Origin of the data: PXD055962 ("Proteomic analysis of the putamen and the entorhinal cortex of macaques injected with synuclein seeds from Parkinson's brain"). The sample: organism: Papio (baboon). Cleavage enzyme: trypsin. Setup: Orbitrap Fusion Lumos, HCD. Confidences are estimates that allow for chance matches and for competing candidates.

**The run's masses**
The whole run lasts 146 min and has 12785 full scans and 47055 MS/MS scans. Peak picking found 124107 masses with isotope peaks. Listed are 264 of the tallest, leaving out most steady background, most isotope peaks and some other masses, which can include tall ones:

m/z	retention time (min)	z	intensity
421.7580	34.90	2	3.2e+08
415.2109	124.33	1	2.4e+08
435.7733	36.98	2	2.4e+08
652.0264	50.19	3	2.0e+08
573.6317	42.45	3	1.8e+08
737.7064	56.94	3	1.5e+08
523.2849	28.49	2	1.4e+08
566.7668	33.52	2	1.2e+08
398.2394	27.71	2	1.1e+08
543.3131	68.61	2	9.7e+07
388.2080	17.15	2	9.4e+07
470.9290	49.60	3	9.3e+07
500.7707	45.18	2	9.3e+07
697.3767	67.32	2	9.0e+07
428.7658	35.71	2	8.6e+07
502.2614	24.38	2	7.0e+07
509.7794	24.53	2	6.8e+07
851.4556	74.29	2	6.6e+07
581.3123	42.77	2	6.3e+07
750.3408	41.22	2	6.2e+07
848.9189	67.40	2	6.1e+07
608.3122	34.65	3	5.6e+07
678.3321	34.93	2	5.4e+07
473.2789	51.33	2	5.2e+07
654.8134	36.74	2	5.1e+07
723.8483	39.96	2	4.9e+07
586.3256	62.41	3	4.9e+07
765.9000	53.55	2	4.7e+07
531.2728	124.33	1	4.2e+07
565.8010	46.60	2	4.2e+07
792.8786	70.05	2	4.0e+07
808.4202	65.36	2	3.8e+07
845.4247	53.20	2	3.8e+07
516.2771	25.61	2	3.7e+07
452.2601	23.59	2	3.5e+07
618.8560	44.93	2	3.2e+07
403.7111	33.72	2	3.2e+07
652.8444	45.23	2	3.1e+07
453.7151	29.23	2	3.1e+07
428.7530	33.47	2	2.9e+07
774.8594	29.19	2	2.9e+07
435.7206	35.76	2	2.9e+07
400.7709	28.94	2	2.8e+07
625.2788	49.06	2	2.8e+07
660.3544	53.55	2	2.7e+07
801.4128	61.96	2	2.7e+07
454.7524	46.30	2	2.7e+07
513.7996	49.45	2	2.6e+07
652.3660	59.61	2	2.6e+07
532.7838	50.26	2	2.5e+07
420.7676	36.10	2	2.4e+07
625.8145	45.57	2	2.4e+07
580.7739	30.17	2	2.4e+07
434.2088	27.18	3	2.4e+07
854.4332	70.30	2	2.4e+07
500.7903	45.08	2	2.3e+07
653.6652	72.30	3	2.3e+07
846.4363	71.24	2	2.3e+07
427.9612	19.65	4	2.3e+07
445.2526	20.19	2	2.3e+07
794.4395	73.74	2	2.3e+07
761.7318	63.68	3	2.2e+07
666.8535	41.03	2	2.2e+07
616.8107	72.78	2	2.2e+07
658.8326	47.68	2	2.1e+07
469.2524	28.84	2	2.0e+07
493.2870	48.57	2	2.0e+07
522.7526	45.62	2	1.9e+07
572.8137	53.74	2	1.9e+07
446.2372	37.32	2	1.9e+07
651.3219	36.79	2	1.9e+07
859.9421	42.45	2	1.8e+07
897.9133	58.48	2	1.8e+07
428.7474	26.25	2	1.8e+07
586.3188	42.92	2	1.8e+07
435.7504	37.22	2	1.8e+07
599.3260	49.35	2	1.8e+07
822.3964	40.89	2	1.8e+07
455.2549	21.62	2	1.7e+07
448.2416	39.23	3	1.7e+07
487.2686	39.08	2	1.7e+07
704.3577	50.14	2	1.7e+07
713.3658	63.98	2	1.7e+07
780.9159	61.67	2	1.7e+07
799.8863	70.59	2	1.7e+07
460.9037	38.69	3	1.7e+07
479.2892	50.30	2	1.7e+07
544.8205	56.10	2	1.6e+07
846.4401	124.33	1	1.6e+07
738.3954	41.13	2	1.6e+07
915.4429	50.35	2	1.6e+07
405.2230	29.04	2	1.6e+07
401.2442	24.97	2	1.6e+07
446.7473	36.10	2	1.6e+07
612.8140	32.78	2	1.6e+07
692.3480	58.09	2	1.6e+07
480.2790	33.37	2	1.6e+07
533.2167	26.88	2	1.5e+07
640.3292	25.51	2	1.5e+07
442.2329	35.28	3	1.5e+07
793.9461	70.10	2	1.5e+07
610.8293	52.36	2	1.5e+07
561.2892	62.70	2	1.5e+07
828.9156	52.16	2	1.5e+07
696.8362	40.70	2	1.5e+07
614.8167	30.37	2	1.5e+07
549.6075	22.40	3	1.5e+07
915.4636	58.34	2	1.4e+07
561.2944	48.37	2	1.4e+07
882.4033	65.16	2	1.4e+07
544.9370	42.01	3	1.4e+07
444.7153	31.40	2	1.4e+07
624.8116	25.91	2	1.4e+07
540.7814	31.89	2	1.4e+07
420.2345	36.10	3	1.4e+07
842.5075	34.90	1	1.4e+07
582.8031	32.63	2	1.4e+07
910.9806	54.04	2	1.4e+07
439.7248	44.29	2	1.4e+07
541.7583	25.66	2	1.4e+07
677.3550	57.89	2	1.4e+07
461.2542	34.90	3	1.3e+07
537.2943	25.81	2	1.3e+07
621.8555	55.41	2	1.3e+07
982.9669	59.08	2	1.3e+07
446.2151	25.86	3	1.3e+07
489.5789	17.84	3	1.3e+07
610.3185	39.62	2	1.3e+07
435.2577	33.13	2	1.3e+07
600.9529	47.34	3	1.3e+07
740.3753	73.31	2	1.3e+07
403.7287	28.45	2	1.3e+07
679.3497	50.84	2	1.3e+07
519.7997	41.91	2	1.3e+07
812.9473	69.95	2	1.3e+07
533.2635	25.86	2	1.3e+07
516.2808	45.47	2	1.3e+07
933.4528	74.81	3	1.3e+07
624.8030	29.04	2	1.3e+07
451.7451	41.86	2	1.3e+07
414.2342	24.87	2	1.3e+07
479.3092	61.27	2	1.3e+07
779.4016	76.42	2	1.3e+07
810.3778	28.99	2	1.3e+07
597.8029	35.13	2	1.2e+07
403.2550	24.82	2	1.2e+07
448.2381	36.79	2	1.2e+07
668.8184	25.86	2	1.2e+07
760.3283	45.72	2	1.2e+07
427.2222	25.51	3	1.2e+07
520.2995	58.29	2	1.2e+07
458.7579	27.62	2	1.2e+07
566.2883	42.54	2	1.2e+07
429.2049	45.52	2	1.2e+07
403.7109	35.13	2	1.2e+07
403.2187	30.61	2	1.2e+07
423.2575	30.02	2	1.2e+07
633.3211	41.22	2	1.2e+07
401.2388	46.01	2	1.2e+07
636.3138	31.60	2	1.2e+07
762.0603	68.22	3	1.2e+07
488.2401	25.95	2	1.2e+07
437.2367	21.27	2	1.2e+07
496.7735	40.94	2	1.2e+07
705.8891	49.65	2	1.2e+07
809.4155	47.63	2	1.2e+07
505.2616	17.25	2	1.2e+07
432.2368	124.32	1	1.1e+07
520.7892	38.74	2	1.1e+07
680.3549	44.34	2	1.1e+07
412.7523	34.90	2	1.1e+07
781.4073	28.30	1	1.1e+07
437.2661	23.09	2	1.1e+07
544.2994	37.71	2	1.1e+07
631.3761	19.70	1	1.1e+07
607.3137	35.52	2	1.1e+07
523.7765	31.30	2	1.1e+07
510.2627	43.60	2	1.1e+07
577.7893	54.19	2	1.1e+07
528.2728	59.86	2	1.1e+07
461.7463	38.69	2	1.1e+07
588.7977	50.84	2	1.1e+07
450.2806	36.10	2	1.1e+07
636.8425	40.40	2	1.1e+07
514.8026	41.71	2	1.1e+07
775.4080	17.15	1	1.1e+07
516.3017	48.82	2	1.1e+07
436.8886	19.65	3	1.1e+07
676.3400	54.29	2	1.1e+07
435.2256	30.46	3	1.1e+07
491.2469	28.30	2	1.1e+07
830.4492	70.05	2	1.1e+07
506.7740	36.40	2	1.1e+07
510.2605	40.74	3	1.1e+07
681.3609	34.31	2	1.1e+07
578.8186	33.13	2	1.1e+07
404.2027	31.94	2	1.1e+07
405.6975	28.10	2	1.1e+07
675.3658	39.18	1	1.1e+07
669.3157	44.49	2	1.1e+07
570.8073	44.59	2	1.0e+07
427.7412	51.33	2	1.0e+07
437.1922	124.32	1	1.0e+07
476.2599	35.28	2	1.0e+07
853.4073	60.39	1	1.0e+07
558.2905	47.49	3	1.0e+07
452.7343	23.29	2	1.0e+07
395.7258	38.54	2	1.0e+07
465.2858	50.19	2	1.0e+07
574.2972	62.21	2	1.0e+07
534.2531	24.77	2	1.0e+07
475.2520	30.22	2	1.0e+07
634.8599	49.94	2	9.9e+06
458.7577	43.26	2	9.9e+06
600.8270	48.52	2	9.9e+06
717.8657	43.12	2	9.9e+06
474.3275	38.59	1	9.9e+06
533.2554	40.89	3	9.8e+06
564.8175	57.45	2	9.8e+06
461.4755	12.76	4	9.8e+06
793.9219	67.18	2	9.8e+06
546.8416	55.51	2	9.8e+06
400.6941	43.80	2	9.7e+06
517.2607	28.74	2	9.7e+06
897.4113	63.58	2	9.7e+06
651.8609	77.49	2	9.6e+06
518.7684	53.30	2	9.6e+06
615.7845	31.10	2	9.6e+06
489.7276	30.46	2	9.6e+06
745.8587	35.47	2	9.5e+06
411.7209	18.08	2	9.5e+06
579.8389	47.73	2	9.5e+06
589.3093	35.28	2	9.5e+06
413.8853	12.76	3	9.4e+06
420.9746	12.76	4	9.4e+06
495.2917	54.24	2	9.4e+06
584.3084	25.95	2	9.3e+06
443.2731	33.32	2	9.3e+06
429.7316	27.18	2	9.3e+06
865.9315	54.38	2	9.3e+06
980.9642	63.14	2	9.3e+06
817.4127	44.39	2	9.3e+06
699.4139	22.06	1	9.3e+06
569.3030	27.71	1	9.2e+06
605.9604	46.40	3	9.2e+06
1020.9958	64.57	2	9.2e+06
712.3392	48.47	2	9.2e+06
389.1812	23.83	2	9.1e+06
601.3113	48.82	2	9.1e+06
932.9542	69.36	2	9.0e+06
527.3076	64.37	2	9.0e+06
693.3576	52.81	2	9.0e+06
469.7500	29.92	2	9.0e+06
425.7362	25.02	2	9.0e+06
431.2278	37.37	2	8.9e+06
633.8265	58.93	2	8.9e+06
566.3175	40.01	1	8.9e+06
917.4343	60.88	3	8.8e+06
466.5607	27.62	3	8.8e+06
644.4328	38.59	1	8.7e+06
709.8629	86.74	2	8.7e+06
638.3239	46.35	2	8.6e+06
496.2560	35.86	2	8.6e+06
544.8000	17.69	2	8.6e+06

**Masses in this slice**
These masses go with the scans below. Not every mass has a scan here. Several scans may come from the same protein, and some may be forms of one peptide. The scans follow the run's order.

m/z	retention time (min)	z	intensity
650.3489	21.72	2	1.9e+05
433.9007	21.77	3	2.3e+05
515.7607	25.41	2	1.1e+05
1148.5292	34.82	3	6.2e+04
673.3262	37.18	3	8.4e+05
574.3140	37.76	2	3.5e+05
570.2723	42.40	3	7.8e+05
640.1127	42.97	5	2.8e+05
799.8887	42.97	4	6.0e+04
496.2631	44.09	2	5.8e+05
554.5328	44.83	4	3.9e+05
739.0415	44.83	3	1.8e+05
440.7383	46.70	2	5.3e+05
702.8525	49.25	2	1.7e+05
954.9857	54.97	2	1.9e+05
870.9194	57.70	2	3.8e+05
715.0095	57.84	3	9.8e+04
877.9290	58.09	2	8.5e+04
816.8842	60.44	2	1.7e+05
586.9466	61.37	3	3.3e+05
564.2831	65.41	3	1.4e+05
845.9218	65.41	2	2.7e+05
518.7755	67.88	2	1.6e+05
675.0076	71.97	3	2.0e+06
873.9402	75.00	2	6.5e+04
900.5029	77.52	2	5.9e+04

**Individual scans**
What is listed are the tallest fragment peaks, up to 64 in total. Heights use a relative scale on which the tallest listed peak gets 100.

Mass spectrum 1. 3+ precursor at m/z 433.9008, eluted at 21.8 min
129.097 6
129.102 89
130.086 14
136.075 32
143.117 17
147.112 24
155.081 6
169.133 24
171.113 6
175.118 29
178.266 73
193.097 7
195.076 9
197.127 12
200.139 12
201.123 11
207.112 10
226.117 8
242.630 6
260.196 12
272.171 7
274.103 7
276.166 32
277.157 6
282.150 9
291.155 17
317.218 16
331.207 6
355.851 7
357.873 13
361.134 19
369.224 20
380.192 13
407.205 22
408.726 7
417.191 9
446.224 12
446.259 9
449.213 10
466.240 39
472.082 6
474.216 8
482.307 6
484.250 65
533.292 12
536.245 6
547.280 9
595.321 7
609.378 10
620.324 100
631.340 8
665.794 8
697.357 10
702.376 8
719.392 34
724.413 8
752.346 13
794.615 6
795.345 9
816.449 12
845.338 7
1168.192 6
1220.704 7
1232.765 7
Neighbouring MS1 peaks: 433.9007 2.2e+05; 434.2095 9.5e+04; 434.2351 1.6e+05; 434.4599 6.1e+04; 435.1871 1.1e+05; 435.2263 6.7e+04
Identified fragments:
147.112  y1 +K
260.196  y2 +I
317.218  y3 +G
446.259  y4 +E
533.292  y5 +S
620.324  y6 +S
719.392  y7 +V
816.449  y8 +P
408.726  y8^2
484.250  b5
242.630  b5^2
291.155  b6^2 +P
129.102  y1-H2O
130.086  y1-NH3
226.117  b2-NH3
380.192  b4-NH3
466.240  b5-H2O
282.150  b6-H2O^2
272.171  a3
274.103  int. SEG
361.134  int. SSEG
ID: NKGPSPVSSEGIK
ID confidence: near certain
Protein: Solute carrier family 12 member 5 (SLC12A5, A0A2I3LVB6, Papio anubis)

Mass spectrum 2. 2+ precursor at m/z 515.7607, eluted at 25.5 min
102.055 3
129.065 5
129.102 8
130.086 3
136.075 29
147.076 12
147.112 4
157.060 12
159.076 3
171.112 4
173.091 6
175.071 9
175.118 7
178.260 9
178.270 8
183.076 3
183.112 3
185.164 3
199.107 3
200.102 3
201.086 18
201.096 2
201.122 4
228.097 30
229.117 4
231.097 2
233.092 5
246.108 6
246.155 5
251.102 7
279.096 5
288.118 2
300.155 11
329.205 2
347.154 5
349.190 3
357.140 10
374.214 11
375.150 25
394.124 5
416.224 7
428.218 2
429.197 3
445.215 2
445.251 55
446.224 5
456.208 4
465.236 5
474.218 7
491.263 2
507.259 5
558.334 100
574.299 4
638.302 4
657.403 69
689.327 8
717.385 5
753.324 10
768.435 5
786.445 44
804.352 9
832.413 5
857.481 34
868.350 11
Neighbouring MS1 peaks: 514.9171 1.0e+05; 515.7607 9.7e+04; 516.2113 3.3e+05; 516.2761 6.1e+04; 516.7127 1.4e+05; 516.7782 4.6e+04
Identified fragments:
175.118  y1 +R
416.224  y4 +PGS
717.385  y7 +STL
832.413  y8 +D
465.236  y9^2 +P
199.107  b2 +TP
171.112  a2
ID: TPDSTLPGSR
ID confidence: very likely
Protein: Prostaglandin F2 receptor negative regulator (PTGFRN, A0A096MMI8, Papio anubis)
Apparently also in the isolation window: SSAEVIAQAR/2 at m/z 516.28, with b2 175.071, b3 246.108, y2 246.155, y3 374.214, b4 375.150, y4 445.251, b5 474.218, y5 558.334, y6 657.403, y7 786.445, y8 857.481

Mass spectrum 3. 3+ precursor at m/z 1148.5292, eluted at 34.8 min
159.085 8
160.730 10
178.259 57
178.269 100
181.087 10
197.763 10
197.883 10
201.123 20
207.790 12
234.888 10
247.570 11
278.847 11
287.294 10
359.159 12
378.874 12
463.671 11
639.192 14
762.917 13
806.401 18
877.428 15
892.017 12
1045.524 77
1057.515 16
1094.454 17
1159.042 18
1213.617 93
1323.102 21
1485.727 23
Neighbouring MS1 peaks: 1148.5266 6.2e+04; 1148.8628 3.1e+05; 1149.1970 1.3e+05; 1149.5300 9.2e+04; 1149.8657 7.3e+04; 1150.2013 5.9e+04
Identified fragments:
806.401  y7
877.428  y8 +A
1045.524  y10 +PA
1213.617  y12 +PA
1485.727  y15 +GSQ
1057.515  y20^2
1323.102  y25^2
201.123  a2
ID: EVAENQQNQSSDLEEEKGSQPAPAAESQSSLR
ID confidence: toss-up
Protein: Erythrocyte membrane protein band 4.1 like 2 (EPB41L2, A0A096P067, Papio anubis), if the peptide is right

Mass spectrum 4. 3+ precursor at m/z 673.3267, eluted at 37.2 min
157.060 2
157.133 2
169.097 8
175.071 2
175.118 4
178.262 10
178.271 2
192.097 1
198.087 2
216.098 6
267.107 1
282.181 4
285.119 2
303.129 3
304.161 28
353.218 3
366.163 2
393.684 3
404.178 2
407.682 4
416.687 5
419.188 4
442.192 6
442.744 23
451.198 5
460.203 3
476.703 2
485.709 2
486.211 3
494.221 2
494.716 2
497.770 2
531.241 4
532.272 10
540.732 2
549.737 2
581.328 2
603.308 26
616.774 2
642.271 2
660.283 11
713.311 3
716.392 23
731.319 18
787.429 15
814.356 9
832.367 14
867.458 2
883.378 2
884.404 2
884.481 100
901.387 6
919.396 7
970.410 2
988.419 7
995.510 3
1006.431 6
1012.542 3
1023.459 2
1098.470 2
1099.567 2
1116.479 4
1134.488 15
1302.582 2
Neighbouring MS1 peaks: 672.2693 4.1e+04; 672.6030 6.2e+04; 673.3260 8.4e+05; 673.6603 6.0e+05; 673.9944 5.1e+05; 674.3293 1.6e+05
Identified fragments:
175.118  y1 +R
304.161  y2 +E
419.188  y3 +D
532.272  y4 +L
603.308  y5 +A
716.392  y6 +L
787.429  y7 +A
884.481  y8 +P
442.744  y8^2
1012.542  y9 +Q
1099.567  y10 +S
460.203  b4
531.241  b5 +A
660.283  b6 +E
731.319  b7 +A
366.163  b7^2
832.367  b8 +T
416.687  b8^2
919.396  b9 +S
1006.431  b10 +S
1134.488  b11 +Q
1302.582  b13 +PA
867.458  y8-NH3
995.510  y9-NH3
497.770  y9-H2O^2
442.192  b4-H2O
642.271  b6-H2O
713.311  b7-H2O
814.356  b8-H2O
407.682  b8-H2O^2
901.387  b9-H2O
451.198  b9-H2O^2
988.419  b10-H2O
494.716  b10-H2O^2
1116.479  b11-H2O
157.060  int. SS-H2O
169.097  int. PA
175.071  int. SS
198.087  int. SQ-H2O
216.098  int. SQ
282.181  int. PAL
285.119  int. SSQ-H2O
303.129  int. SSQ
353.218  int. PALA
404.178  int. TSSQ
581.328  int. PALALD
ID: KTDDAEATSSQPALALDER
ID confidence: likely

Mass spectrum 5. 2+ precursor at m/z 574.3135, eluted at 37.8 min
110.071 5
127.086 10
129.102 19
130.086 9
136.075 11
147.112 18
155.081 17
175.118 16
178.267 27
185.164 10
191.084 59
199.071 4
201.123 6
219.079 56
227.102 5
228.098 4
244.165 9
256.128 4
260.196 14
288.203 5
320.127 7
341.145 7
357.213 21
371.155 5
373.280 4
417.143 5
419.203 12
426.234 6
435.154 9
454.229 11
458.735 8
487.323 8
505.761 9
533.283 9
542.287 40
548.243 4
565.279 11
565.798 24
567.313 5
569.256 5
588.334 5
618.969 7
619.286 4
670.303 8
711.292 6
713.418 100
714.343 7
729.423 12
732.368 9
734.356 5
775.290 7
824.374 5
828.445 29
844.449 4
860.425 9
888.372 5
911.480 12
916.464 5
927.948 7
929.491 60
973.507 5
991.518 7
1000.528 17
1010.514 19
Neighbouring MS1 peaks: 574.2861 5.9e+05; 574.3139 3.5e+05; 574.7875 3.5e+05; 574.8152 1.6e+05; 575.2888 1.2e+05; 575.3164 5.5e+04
Identified fragments:
175.118  y1 +R
288.203  y2 +L
729.423  y6
844.449  y7 +D
991.518  y8 +F
419.203  b3 +RFD
548.243  b4 +E
619.286  b5 +A
732.368  b6 +I
860.425  b7 +Q
973.507  b8 +L
565.798  precursor-NH3^2
ID: RFDEAIQLR
ID confidence: very likely
Protein: ATP-dependent 6-phosphofructokinase (PFKL, A0A096NIG0, Papio anubis)
Apparently also in the isolation window: M[Oxidation]ATDPENIIK/2 at m/z 574.29, with y1 147.112, b2 219.079, y2 260.196, b3 320.127, y3 373.280, b4 435.154, y4 487.323, y6 713.418, b7 775.290, y7 828.445, b8 888.372, y8 929.491, y9 1000.528

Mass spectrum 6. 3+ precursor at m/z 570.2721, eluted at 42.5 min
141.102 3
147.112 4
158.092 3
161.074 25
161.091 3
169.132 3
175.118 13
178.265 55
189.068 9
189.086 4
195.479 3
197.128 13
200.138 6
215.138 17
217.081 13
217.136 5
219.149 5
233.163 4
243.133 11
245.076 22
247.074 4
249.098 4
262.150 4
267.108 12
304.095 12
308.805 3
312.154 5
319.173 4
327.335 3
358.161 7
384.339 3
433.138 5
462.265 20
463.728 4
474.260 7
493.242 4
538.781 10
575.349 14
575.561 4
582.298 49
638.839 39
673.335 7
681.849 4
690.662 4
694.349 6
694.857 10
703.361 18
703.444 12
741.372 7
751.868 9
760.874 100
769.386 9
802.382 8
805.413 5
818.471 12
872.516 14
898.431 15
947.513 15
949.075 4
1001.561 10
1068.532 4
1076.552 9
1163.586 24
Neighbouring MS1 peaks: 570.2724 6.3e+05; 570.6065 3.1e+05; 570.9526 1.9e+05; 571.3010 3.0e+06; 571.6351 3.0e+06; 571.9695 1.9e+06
Identified fragments:
175.118  y1 +R
262.150  y2 +S
462.265  y4 +TV
575.349  y5 +L
703.444  y6 +K
818.471  y7 +D
947.513  y8 +E
474.260  y8^2
1076.552  y9 +E
538.781  y9^2
1163.586  y10 +S
582.298  y10^2
638.839  y11^2 +L
703.361  y12^2 +E
760.874  y13^2 +D
189.068  b2 +GM
304.095  b3 +D
433.138  b4 +E
158.092  y1-NH3
694.349  y12-H2O^2
751.868  y13-H2O^2
161.074  a2
189.086  int. SE-CO
197.128  int. LT-H2O
215.138  int. LT
217.081  int. SE
243.133  int. EL
245.076  int. DE
247.074  int. MD
358.161  int. DEL
694.857  y12-H2O^2 M+1
ID: GMDELSEEDKLTVSR
ID confidence: near certain
Protein: ATP synthase subunit beta (ATP5F1B, A0A096MYH7, Papio anubis)

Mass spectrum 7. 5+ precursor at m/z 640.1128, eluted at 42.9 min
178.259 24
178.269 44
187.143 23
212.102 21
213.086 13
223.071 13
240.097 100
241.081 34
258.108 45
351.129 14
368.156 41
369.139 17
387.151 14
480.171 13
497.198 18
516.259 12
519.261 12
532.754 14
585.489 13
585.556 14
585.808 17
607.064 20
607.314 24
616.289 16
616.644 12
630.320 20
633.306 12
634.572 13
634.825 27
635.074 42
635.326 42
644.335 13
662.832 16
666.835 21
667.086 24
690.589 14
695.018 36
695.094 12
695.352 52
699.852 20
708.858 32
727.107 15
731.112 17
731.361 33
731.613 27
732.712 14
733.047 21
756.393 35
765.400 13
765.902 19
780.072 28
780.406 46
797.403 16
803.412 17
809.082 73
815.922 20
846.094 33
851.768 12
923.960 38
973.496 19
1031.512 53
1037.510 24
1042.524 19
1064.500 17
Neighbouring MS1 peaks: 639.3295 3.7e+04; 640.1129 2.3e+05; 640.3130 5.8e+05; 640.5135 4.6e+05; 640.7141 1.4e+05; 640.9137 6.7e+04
Identified fragments:
797.403  y7
1031.512  y9 +PH
516.259  y9^2
644.335  y11^2 +QK
708.858  y12^2 +E
765.400  y13^2 +L
815.922  y14^2 +T
923.960  y16^2 +SE
973.496  y17^2 +V
695.018  y18^3 +H
732.712  y19^3 +I
756.393  y20^3 +A
780.072  y21^3 +A
809.082  y22^3 +S
851.768  y23^3 +Q
258.108  b2 +EQ
633.306  y6-NH3
635.326  y11-H2O^2
699.852  y12-H2O^2
240.097  b2-H2O
241.081  b2-NH3
368.156  b3-H2O
369.139  b3-NH3
497.198  b4-H2O
387.151  int. QEE
695.352  y18^3 M+1
733.047  y19^3 M+1
765.902  y13^2 M+1
780.406  y21^3 M+1
ID: EQQEEQSAAIHVSETLEQKPHFESSTVK
ID confidence: near certain
Protein: Erythrocyte membrane protein band 4.1 like 3 (EPB41L3, A0A2I3MPL2, Papio anubis)

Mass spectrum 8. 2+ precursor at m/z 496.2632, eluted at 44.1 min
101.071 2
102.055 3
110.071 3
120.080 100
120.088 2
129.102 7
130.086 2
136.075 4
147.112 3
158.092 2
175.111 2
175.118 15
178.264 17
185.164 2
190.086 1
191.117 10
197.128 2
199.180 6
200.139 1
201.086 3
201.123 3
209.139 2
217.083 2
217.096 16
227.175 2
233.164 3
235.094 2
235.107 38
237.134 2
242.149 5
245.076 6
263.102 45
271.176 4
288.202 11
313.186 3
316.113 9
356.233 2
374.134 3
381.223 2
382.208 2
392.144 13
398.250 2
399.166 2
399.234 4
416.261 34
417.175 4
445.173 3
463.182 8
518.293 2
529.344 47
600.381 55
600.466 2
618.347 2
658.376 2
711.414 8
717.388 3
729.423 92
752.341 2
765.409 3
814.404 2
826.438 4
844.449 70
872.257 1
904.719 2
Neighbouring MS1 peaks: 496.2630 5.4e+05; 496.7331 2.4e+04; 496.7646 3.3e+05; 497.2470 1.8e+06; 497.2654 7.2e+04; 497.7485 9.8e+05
Compared with scan 5, the neutral mass is about 156.10 Da lighter. Shared peaks include that scan's y1, y2, y6 and y7. Moved by the same mass: scan 5's b3 to 263.102 (b2 here), b4 to 392.144 (b3 here), b5 to 463.182 (b4 here).
Identified fragments:
175.118  y1 +R
288.202  y2 +L
416.261  y3 +Q
529.344  y4 +I
600.381  y5 +A
729.423  y6 +E
844.449  y7 +D
263.102  b2 +FD
392.144  b3 +E
463.182  b4 +A
158.092  y1-NH3
271.176  y2-NH3
398.250  y3-H2O
399.234  y3-NH3
711.414  y6-H2O
826.438  y7-H2O
374.134  b3-H2O
445.173  b4-H2O
235.107  a2
201.086  int. EA
217.083  int. DE-CO
242.149  int. IQ
245.076  int. DE
313.186  int. AIQ
316.113  int. DEA
101.071  Imm-Q
102.055  Imm-E
120.080  Imm-F
ID: FDEAIQLR
ID confidence: near certain
Protein: ATP-dependent 6-phosphofructokinase (PFKL, A0A096NIG0, Papio anubis)

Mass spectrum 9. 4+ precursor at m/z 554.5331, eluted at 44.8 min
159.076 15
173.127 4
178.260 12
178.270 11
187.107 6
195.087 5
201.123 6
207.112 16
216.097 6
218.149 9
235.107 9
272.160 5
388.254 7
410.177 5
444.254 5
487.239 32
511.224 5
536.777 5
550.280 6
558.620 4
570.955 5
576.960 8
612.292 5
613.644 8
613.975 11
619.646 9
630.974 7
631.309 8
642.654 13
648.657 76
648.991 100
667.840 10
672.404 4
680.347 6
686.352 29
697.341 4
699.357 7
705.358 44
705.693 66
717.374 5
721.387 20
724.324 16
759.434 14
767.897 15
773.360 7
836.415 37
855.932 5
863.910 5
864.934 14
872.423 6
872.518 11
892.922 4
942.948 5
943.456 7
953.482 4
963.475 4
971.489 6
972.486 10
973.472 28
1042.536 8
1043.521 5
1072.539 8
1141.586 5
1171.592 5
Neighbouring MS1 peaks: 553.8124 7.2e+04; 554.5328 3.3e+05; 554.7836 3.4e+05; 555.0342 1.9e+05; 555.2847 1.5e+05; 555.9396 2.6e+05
Identified fragments:
218.149  y2 +AK
388.254  y4 +GL
721.387  y7 +GFE
836.415  y8 +D
973.472  y9 +H
487.239  y9^2
1072.539  y10 +V
536.777  y10^2
667.840  y12^2 +YV
717.374  y13^2 +V
767.897  y14^2 +T
864.934  y16^2 +GH
576.960  y16^3
619.646  y17^3 +Q
972.486  y18^2 +S
648.657  y18^3
686.352  y19^3 +I
705.358  y20^3 +G
159.076  b2 +TG
272.160  b3 +I
942.948  b18^2
201.123  y2-NH3
855.932  y16-H2O^2
963.475  y18-H2O^2
550.280  precursor-NH3^4
195.087  int. GH
216.097  int. SQ
410.177  int. SQGH
648.991  y18^3 M+1
705.693  y20^3 M+1
943.456  b18^2 M+1
ID: TGISQGHTVYVVHDGFEGLAK
ID confidence: near certain
Protein: ATP-dependent 6-phosphofructokinase (PFKL, A0A096NIG0, Papio anubis)

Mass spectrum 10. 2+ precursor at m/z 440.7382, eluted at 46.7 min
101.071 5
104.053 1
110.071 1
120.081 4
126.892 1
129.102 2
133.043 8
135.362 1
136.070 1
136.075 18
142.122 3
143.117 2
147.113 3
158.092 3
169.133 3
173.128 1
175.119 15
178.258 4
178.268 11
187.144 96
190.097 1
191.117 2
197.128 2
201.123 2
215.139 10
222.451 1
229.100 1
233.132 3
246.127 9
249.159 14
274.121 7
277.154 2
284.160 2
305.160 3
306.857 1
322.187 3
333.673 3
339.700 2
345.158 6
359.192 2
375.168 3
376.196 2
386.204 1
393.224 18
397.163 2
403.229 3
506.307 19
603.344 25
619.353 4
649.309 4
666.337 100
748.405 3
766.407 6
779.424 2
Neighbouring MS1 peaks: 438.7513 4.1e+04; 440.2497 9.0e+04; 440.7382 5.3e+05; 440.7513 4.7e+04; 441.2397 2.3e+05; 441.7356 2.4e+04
Identified fragments:
175.119  y1 +R
322.187  y2 +F
393.224  y3 +A
506.307  y4 +L
666.337  y5 +C[Carbamidomethyl]
333.673  y5^2
779.424  y6 +I
215.139  b2 +TI
375.168  b3 +C[Carbamidomethyl]
158.092  y1-NH3
305.160  y2-NH3
376.196  y3-NH3
649.309  y5-NH3
197.128  b2-H2O
187.144  a2
246.127  int. IC[Carbamidomethyl]-CO
274.121  int. IC[Carbamidomethyl]
345.158  int. C[Carbamidomethyl]LA
120.081  Imm-F
133.043  Imm-C(cam)
ID: TIC[Carbamidomethyl]LAFR
ID confidence: near certain
Protein: Calcium-transporting ATPase (ATP2B1, A0A096MLH9, Papio anubis)

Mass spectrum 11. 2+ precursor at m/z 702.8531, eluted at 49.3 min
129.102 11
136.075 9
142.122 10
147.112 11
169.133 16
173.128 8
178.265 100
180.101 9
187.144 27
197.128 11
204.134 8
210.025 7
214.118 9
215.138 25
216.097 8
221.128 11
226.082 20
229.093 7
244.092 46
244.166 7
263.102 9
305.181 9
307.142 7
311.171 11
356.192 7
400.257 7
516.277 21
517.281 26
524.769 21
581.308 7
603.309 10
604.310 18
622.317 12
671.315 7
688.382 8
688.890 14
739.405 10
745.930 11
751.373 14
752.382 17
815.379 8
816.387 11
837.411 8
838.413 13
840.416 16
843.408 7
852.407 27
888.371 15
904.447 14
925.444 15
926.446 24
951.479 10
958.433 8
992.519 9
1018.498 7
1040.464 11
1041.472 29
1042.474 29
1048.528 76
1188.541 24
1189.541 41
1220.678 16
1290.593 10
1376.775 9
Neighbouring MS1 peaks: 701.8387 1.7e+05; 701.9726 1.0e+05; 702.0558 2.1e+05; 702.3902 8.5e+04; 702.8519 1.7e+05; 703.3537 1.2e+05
Identified fragments:
147.112  y1 +K
622.317  y5
852.407  y7 +TE
951.479  y8 +V
1048.528  y9 +P
524.769  y9^2
581.308  y10^2 +L
244.092  b2 +EN
129.102  y1-H2O
604.310  y5-H2O
226.082  b2-H2O
216.097  a2
ID: ENLPVTEDNFVK
ID confidence: near certain
Protein: Crystallin zeta like 1 (CRYZL1, A0A2I3N1S7, Papio anubis)

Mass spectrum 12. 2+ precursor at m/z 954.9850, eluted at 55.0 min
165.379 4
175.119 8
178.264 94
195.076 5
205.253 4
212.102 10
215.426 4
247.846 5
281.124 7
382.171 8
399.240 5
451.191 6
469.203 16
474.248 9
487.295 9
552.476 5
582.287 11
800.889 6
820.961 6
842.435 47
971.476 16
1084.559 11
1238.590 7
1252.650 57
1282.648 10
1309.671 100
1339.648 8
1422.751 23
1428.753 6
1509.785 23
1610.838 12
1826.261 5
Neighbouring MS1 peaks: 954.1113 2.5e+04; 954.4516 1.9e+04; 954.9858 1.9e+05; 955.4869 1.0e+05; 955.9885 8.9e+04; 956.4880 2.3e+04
Identified fragments:
175.119  y1 +R
487.295  y4 +VVN
842.435  y7 +PEE
971.476  y8 +E
1084.559  y9 +L
1252.650  y11 +PA
1309.671  y12 +G
1422.751  y13 +L
1509.785  y14 +S
1610.838  y15 +T
212.102  b2 +NP
195.076  b2-NH3
281.124  b3-H2O
382.171  b4-H2O
469.203  b5-H2O
582.287  b6-H2O
ID: NPSTSLGPALEPEEVVNR
ID confidence: near certain
Protein: Estradiol 17-beta-dehydrogenase 11 (HSD17B11, A0A096NDG2, Papio anubis)

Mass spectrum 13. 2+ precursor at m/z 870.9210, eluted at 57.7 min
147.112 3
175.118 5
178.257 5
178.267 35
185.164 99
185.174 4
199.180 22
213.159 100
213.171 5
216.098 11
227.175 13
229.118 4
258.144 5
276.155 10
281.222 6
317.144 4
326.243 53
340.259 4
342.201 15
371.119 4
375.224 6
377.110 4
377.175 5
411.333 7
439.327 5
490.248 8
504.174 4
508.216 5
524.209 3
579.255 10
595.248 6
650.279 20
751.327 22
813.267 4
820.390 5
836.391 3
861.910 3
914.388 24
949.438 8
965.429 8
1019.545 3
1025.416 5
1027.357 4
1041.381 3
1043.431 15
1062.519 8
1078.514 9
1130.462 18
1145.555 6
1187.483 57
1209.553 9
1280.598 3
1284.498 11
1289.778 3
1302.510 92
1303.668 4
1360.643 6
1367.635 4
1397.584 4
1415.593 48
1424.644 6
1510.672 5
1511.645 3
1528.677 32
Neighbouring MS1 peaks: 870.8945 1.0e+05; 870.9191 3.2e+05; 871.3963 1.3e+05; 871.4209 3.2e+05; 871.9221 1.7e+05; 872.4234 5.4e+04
Identified fragments:
147.112  y1 +K
276.155  y2 +E
375.224  y3 +V
490.248  y4 +D
650.279  y5 +C[Carbamidomethyl]
751.327  y6 +T
914.388  y7 +Y
1043.431  y8 +E
1130.462  y9 +S
1187.483  y10 +G
1302.510  y11 +D
1415.593  y12 +L
1528.677  y13 +L
213.159  b2 +VI
326.243  b3 +L
439.327  b4 +L
258.144  y2-H2O
1025.416  y8-H2O
1284.498  y11-H2O
1397.584  y12-H2O
1510.672  y13-H2O
1511.645  y13-NH3
185.164  a2
411.333  a4
861.910  precursor-H2O^2
199.180  int. IL-CO
227.175  int. IL
229.118  int. LD
340.259  int. ILL
342.201  int. LLD
377.110  int. TC[Carbamidomethyl]D
504.174  int. C[Carbamidomethyl]DVE
ID: VILLDGSEYTC[Carbamidomethyl]DVEK
ID confidence: near certain
Protein: Erythrocyte membrane protein band 4.1 like 3 (EPB41L3, A0A2I3MPL2, Papio anubis)

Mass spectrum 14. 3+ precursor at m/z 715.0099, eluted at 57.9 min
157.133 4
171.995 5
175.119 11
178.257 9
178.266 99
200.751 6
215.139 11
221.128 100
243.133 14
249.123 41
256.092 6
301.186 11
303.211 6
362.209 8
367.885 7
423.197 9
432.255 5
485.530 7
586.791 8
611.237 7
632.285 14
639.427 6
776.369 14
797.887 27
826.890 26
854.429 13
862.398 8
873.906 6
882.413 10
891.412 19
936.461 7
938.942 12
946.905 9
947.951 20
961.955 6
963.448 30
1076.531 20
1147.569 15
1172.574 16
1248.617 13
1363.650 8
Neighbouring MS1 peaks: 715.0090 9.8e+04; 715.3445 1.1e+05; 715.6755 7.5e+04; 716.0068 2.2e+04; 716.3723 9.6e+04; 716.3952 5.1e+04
Identified fragments:
175.119  y1 +R
303.211  y2 +K
432.255  y3 +E
862.398  y6 +N[Deamidated]EW
963.448  y7 +T
1076.531  y8 +I
1147.569  y9 +A
1248.617  y10 +T
1363.650  y11 +D
776.369  y13^2 +ST
826.890  y14^2 +T
891.412  y15^2 +E
947.951  y16^2 +L
249.123  b2 +TF
362.209  b3 +L
423.197  y6-NH3^2
882.413  y15-H2O^2
938.942  y16-H2O^2
221.128  a2
215.139  int. IT
243.133  int. LE
ID: TFLETSTDTAITN[Deamidated]EWEKR
ID confidence: very likely
Protein: Erythrocyte membrane protein band 4.1 like 3 (EPB41L3, A0A2I3MPL2, Papio anubis)

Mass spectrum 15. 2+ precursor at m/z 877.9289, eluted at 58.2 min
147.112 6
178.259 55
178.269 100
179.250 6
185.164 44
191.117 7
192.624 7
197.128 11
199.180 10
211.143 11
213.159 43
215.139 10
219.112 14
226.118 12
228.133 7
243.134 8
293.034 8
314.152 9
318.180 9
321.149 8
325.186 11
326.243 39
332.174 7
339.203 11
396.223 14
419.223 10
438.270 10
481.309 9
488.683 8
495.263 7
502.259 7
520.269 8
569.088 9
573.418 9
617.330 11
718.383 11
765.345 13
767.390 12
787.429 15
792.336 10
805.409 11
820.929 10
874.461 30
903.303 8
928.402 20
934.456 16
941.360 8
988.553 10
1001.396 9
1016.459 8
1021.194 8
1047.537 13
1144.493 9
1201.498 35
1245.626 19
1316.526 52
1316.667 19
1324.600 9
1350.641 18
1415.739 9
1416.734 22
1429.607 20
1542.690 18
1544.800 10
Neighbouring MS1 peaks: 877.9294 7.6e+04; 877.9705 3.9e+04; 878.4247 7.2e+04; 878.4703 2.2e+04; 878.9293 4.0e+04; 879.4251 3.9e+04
Identified fragments: -
ID: not identified

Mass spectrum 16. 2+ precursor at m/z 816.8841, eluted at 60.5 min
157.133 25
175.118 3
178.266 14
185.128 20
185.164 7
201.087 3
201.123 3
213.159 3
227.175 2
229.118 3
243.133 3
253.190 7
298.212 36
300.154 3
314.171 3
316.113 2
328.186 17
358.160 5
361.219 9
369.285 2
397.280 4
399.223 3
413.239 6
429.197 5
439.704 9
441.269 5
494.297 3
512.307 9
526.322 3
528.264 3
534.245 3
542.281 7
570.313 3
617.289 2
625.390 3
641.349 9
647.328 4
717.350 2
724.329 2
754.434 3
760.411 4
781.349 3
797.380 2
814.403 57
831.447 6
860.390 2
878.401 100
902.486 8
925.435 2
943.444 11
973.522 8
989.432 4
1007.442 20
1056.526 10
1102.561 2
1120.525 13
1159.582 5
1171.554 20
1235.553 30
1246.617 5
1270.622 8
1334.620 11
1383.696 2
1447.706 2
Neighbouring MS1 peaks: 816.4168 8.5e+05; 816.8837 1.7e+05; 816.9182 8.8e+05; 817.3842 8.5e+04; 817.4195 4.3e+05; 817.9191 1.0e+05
Identified fragments:
175.118  y1 +R
534.245  y4 +NNM
647.328  y5 +L
760.411  y6 +L
831.447  y7 +A
902.486  y8 +A
973.522  y9 +A
1102.561  y10 +E
1159.582  y11 +G
1246.617  y12 +S
201.087  b2 +AE
316.113  b3 +D
ID: AEDASGEAAALLNNMR
ID confidence: very likely
Protein: Solute carrier family 12 member 5 (SLC12A5, A0A2I3LVB6, Papio anubis)
Apparently also in the isolation window: AILVDLEPGTM[Oxidation]DSVR/2 at m/z 816.42, with b2 185.128, b3 298.212, y3 361.219, b4 397.280, b5 512.307, b6 625.390, y6 724.329, b7 754.434, y7 781.349, y8 878.401, y9 1007.442, y10 1120.525, y11 1235.553, y12 1334.620, y13 1447.706

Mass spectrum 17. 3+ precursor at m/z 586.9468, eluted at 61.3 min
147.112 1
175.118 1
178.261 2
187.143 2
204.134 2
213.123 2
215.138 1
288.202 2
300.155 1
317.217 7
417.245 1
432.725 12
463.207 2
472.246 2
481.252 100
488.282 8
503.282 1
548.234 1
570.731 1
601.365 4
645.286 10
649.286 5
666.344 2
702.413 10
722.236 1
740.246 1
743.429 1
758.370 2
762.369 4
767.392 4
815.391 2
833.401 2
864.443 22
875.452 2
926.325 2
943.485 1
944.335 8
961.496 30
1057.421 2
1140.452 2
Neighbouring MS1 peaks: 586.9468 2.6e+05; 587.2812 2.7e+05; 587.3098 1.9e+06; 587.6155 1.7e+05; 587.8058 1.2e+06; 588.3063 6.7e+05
Identified fragments:
175.118  y1 +R
288.202  y2 +L
417.245  y3 +E
488.282  y4 +A
601.365  y5 +L
702.413  y6 +T
815.391  y15^2
740.246  b7
944.335  b9 +FG
1057.421  b10 +I
722.236  b7-H2O
926.325  b9-H2O
1140.452  b11-H2O
570.731  b11-H2O^2
ID: EAN[Deamidated]HDGDFGITLAELR
ID confidence: very likely
Protein: Calcium-transporting ATPase (ATP2B1, A0A096MLH9, Papio anubis)

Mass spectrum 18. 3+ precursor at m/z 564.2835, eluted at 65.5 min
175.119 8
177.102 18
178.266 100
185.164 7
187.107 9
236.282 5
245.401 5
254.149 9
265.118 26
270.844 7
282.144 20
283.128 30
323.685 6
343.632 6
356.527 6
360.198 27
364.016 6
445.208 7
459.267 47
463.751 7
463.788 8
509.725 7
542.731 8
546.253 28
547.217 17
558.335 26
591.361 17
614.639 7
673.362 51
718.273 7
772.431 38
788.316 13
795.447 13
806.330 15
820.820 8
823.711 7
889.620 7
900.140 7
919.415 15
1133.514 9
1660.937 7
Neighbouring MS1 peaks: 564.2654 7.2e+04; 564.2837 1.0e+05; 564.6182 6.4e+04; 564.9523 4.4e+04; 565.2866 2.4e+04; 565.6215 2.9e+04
Identified fragments:
175.119  y1 +R
360.198  y3 +AN
459.267  y4 +V
558.335  y5 +V
673.362  y6 +D
772.431  y7 +V
806.330  b8
919.415  b9 +I
1133.514  b11 +VD
718.273  b7-NH3
788.316  b8-H2O
177.102  a2
ID: GFGTDEQAIVDVVANR
ID confidence: very likely
Protein: Annexin (ANXA7, A0A2I3LQW3, Papio anubis)

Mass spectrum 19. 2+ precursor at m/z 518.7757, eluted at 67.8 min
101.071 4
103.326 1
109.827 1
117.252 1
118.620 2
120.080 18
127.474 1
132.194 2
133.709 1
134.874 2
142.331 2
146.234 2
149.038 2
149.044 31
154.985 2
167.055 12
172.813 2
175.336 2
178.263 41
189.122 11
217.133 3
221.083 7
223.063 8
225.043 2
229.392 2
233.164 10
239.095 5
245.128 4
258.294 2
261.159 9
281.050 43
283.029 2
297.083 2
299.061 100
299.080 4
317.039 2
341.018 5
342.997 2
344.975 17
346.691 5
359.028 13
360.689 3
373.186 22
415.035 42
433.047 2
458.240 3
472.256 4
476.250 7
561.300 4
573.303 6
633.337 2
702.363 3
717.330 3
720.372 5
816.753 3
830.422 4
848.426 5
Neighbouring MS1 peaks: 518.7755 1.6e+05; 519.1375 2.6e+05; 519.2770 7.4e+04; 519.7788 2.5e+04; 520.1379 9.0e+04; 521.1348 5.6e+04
Identified fragments:
189.122  y2 +VA
561.300  y5 +PFQ
261.159  b2 +FL
476.250  b4 +SQ
573.303  b5 +P
720.372  b6 +F
848.426  b7 +Q
458.240  b4-H2O
702.363  b6-H2O
830.422  b7-H2O
233.164  a2
101.071  Imm-Q
120.080  Imm-F
ID: FLSQPFQVA
ID confidence: likely
Protein: ATP synthase subunit beta (ATP5F1B, A0A096MYH7, Papio anubis), if the peptide is right

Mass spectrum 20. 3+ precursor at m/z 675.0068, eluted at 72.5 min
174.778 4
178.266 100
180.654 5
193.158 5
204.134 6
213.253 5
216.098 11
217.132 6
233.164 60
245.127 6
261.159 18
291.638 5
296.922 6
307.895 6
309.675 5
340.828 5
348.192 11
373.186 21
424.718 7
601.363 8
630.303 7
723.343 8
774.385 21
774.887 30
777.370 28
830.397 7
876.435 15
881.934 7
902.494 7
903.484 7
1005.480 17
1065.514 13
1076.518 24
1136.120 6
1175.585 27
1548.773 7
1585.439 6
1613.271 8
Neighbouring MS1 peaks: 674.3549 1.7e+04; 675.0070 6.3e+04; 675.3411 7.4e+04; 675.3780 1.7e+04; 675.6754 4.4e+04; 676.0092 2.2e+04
Identified fragments:
204.134  y2 +GK
630.303  y6
777.370  y7 +F
876.435  y8 +V
1005.480  y9 +E
1076.518  y10 +A
1175.585  y11 +V
774.385  y14^2 +PFQ
881.934  y16^2 +SQ
261.159  b2 +FL
348.192  b3 +S
233.164  a2
216.098  int. SQ
217.132  int. PF-CO
245.127  int. PF
373.186  int. QPF
774.887  y14^2 M+1
ID: FLSQPFQVAEVFTGHMGK
ID confidence: near certain
Protein: ATP synthase subunit beta (ATP5F1B, A0A096MYH7, Papio anubis)

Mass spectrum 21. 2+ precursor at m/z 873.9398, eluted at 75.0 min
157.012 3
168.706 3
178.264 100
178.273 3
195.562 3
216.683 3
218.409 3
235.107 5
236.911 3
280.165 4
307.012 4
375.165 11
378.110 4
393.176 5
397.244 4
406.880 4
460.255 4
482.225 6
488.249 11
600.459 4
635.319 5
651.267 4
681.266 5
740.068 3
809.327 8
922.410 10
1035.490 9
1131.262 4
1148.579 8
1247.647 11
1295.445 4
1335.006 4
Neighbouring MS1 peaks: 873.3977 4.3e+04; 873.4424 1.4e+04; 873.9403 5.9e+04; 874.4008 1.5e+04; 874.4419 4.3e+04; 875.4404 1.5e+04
Identified fragments:
681.266  y5
809.327  y6 +Q
922.410  y7 +L
1035.490  y8 +L
1148.579  y9 +L
1247.647  y10 +V
482.225  b5-H2O
397.244  int. PSIV
ID: SDPSIVLLLQC[Carbamidomethyl]DMQK
ID confidence: very likely
Protein: Hippocalcin-like protein 4 (HPCAL4, A0A096N6T1, Papio anubis)

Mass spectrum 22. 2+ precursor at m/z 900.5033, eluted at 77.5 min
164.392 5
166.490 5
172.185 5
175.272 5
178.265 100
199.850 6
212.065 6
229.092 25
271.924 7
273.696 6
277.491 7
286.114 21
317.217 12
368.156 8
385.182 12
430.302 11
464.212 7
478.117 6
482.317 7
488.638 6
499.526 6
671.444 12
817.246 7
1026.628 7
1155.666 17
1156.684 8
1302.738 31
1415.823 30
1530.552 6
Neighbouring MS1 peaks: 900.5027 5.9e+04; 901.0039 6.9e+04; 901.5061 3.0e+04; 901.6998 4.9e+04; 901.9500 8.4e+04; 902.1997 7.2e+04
Identified fragments: -
ID: no peptide assigned

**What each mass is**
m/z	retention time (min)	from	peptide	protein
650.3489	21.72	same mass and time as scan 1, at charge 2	NKGPSPVSSEGIK	SLC12A5
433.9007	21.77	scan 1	NKGPSPVSSEGIK	SLC12A5
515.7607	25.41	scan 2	TPDSTLPGSR	PTGFRN
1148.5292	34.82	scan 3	EVAENQQNQSSDLEEEKGSQPAPAAESQSSLR (uncertain)	EPB41L2, if the peptide is right
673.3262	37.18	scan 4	KTDDAEATSSQPALALDER (uncertain)	-
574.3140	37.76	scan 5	RFDEAIQLR	PFKL
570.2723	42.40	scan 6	GMDELSEEDKLTVSR	ATP5F1B
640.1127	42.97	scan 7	EQQEEQSAAIHVSETLEQKPHFESSTVK	EPB41L3
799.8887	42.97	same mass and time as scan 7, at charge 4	EQQEEQSAAIHVSETLEQKPHFESSTVK	EPB41L3
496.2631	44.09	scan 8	FDEAIQLR	PFKL
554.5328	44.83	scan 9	TGISQGHTVYVVHDGFEGLAK	PFKL
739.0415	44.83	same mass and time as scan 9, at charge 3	TGISQGHTVYVVHDGFEGLAK	PFKL
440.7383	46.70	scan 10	TIC[Carbamidomethyl]LAFR	ATP2B1
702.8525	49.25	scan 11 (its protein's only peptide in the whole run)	ENLPVTEDNFVK	CRYZL1 (rests on one peptide)
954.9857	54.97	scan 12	NPSTSLGPALEPEEVVNR	HSD17B11
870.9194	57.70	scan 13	VILLDGSEYTC[Carbamidomethyl]DVEK	EPB41L3
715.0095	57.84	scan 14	TFLETSTDTAITN[Deamidated]EWEKR	EPB41L3
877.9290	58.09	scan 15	not assigned	-
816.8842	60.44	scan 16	AEDASGEAAALLNNMR	SLC12A5
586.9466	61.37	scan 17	EAN[Deamidated]HDGDFGITLAELR	ATP2B1
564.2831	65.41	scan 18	GFGTDEQAIVDVVANR	ANXA7
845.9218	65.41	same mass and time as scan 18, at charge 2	GFGTDEQAIVDVVANR	ANXA7
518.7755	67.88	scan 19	FLSQPFQVA (uncertain)	ATP5F1B, if the peptide is right
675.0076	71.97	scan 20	FLSQPFQVAEVFTGHMGK	ATP5F1B
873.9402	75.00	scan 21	SDPSIVLLLQC[Carbamidomethyl]DMQK	HPCAL4
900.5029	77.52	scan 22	not assigned	-

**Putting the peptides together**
- Scans 1 and 16: 2 peptides of Solute carrier family 12 member 5 (SLC12A5, A0A2I3LVB6, Papio anubis). These scans cover residues 239-254 and 1041-1053 of its 1139 residues.
- Scans 5, 8 and 9: 3 peptides of ATP-dependent 6-phosphofructokinase (PFKL, A0A096NIG0, Papio anubis). These scans cover residues 366-374 and 424-444 of its 780 residues.
- Scans 6 and 20: 2 peptides of ATP synthase subunit beta (ATP5F1B, A0A096MYH7, Papio anubis). These scans cover residues 442-456 and 463-480 of its 529 residues. Scan 19 may belong here too.
- Scans 7, 13 and 14: 3 peptides of Erythrocyte membrane protein band 4.1 like 3 (EPB41L3, A0A2I3MPL2, Papio anubis). These scans cover residues 259-273, 908-925 and 1092-1119 of its 1254 residues.
- Scans 10 and 17: 2 peptides of Calcium-transporting ATPase (ATP2B1, A0A096MLH9, Papio anubis). These scans cover residues 20-35 and 647-653 of its 1249 residues.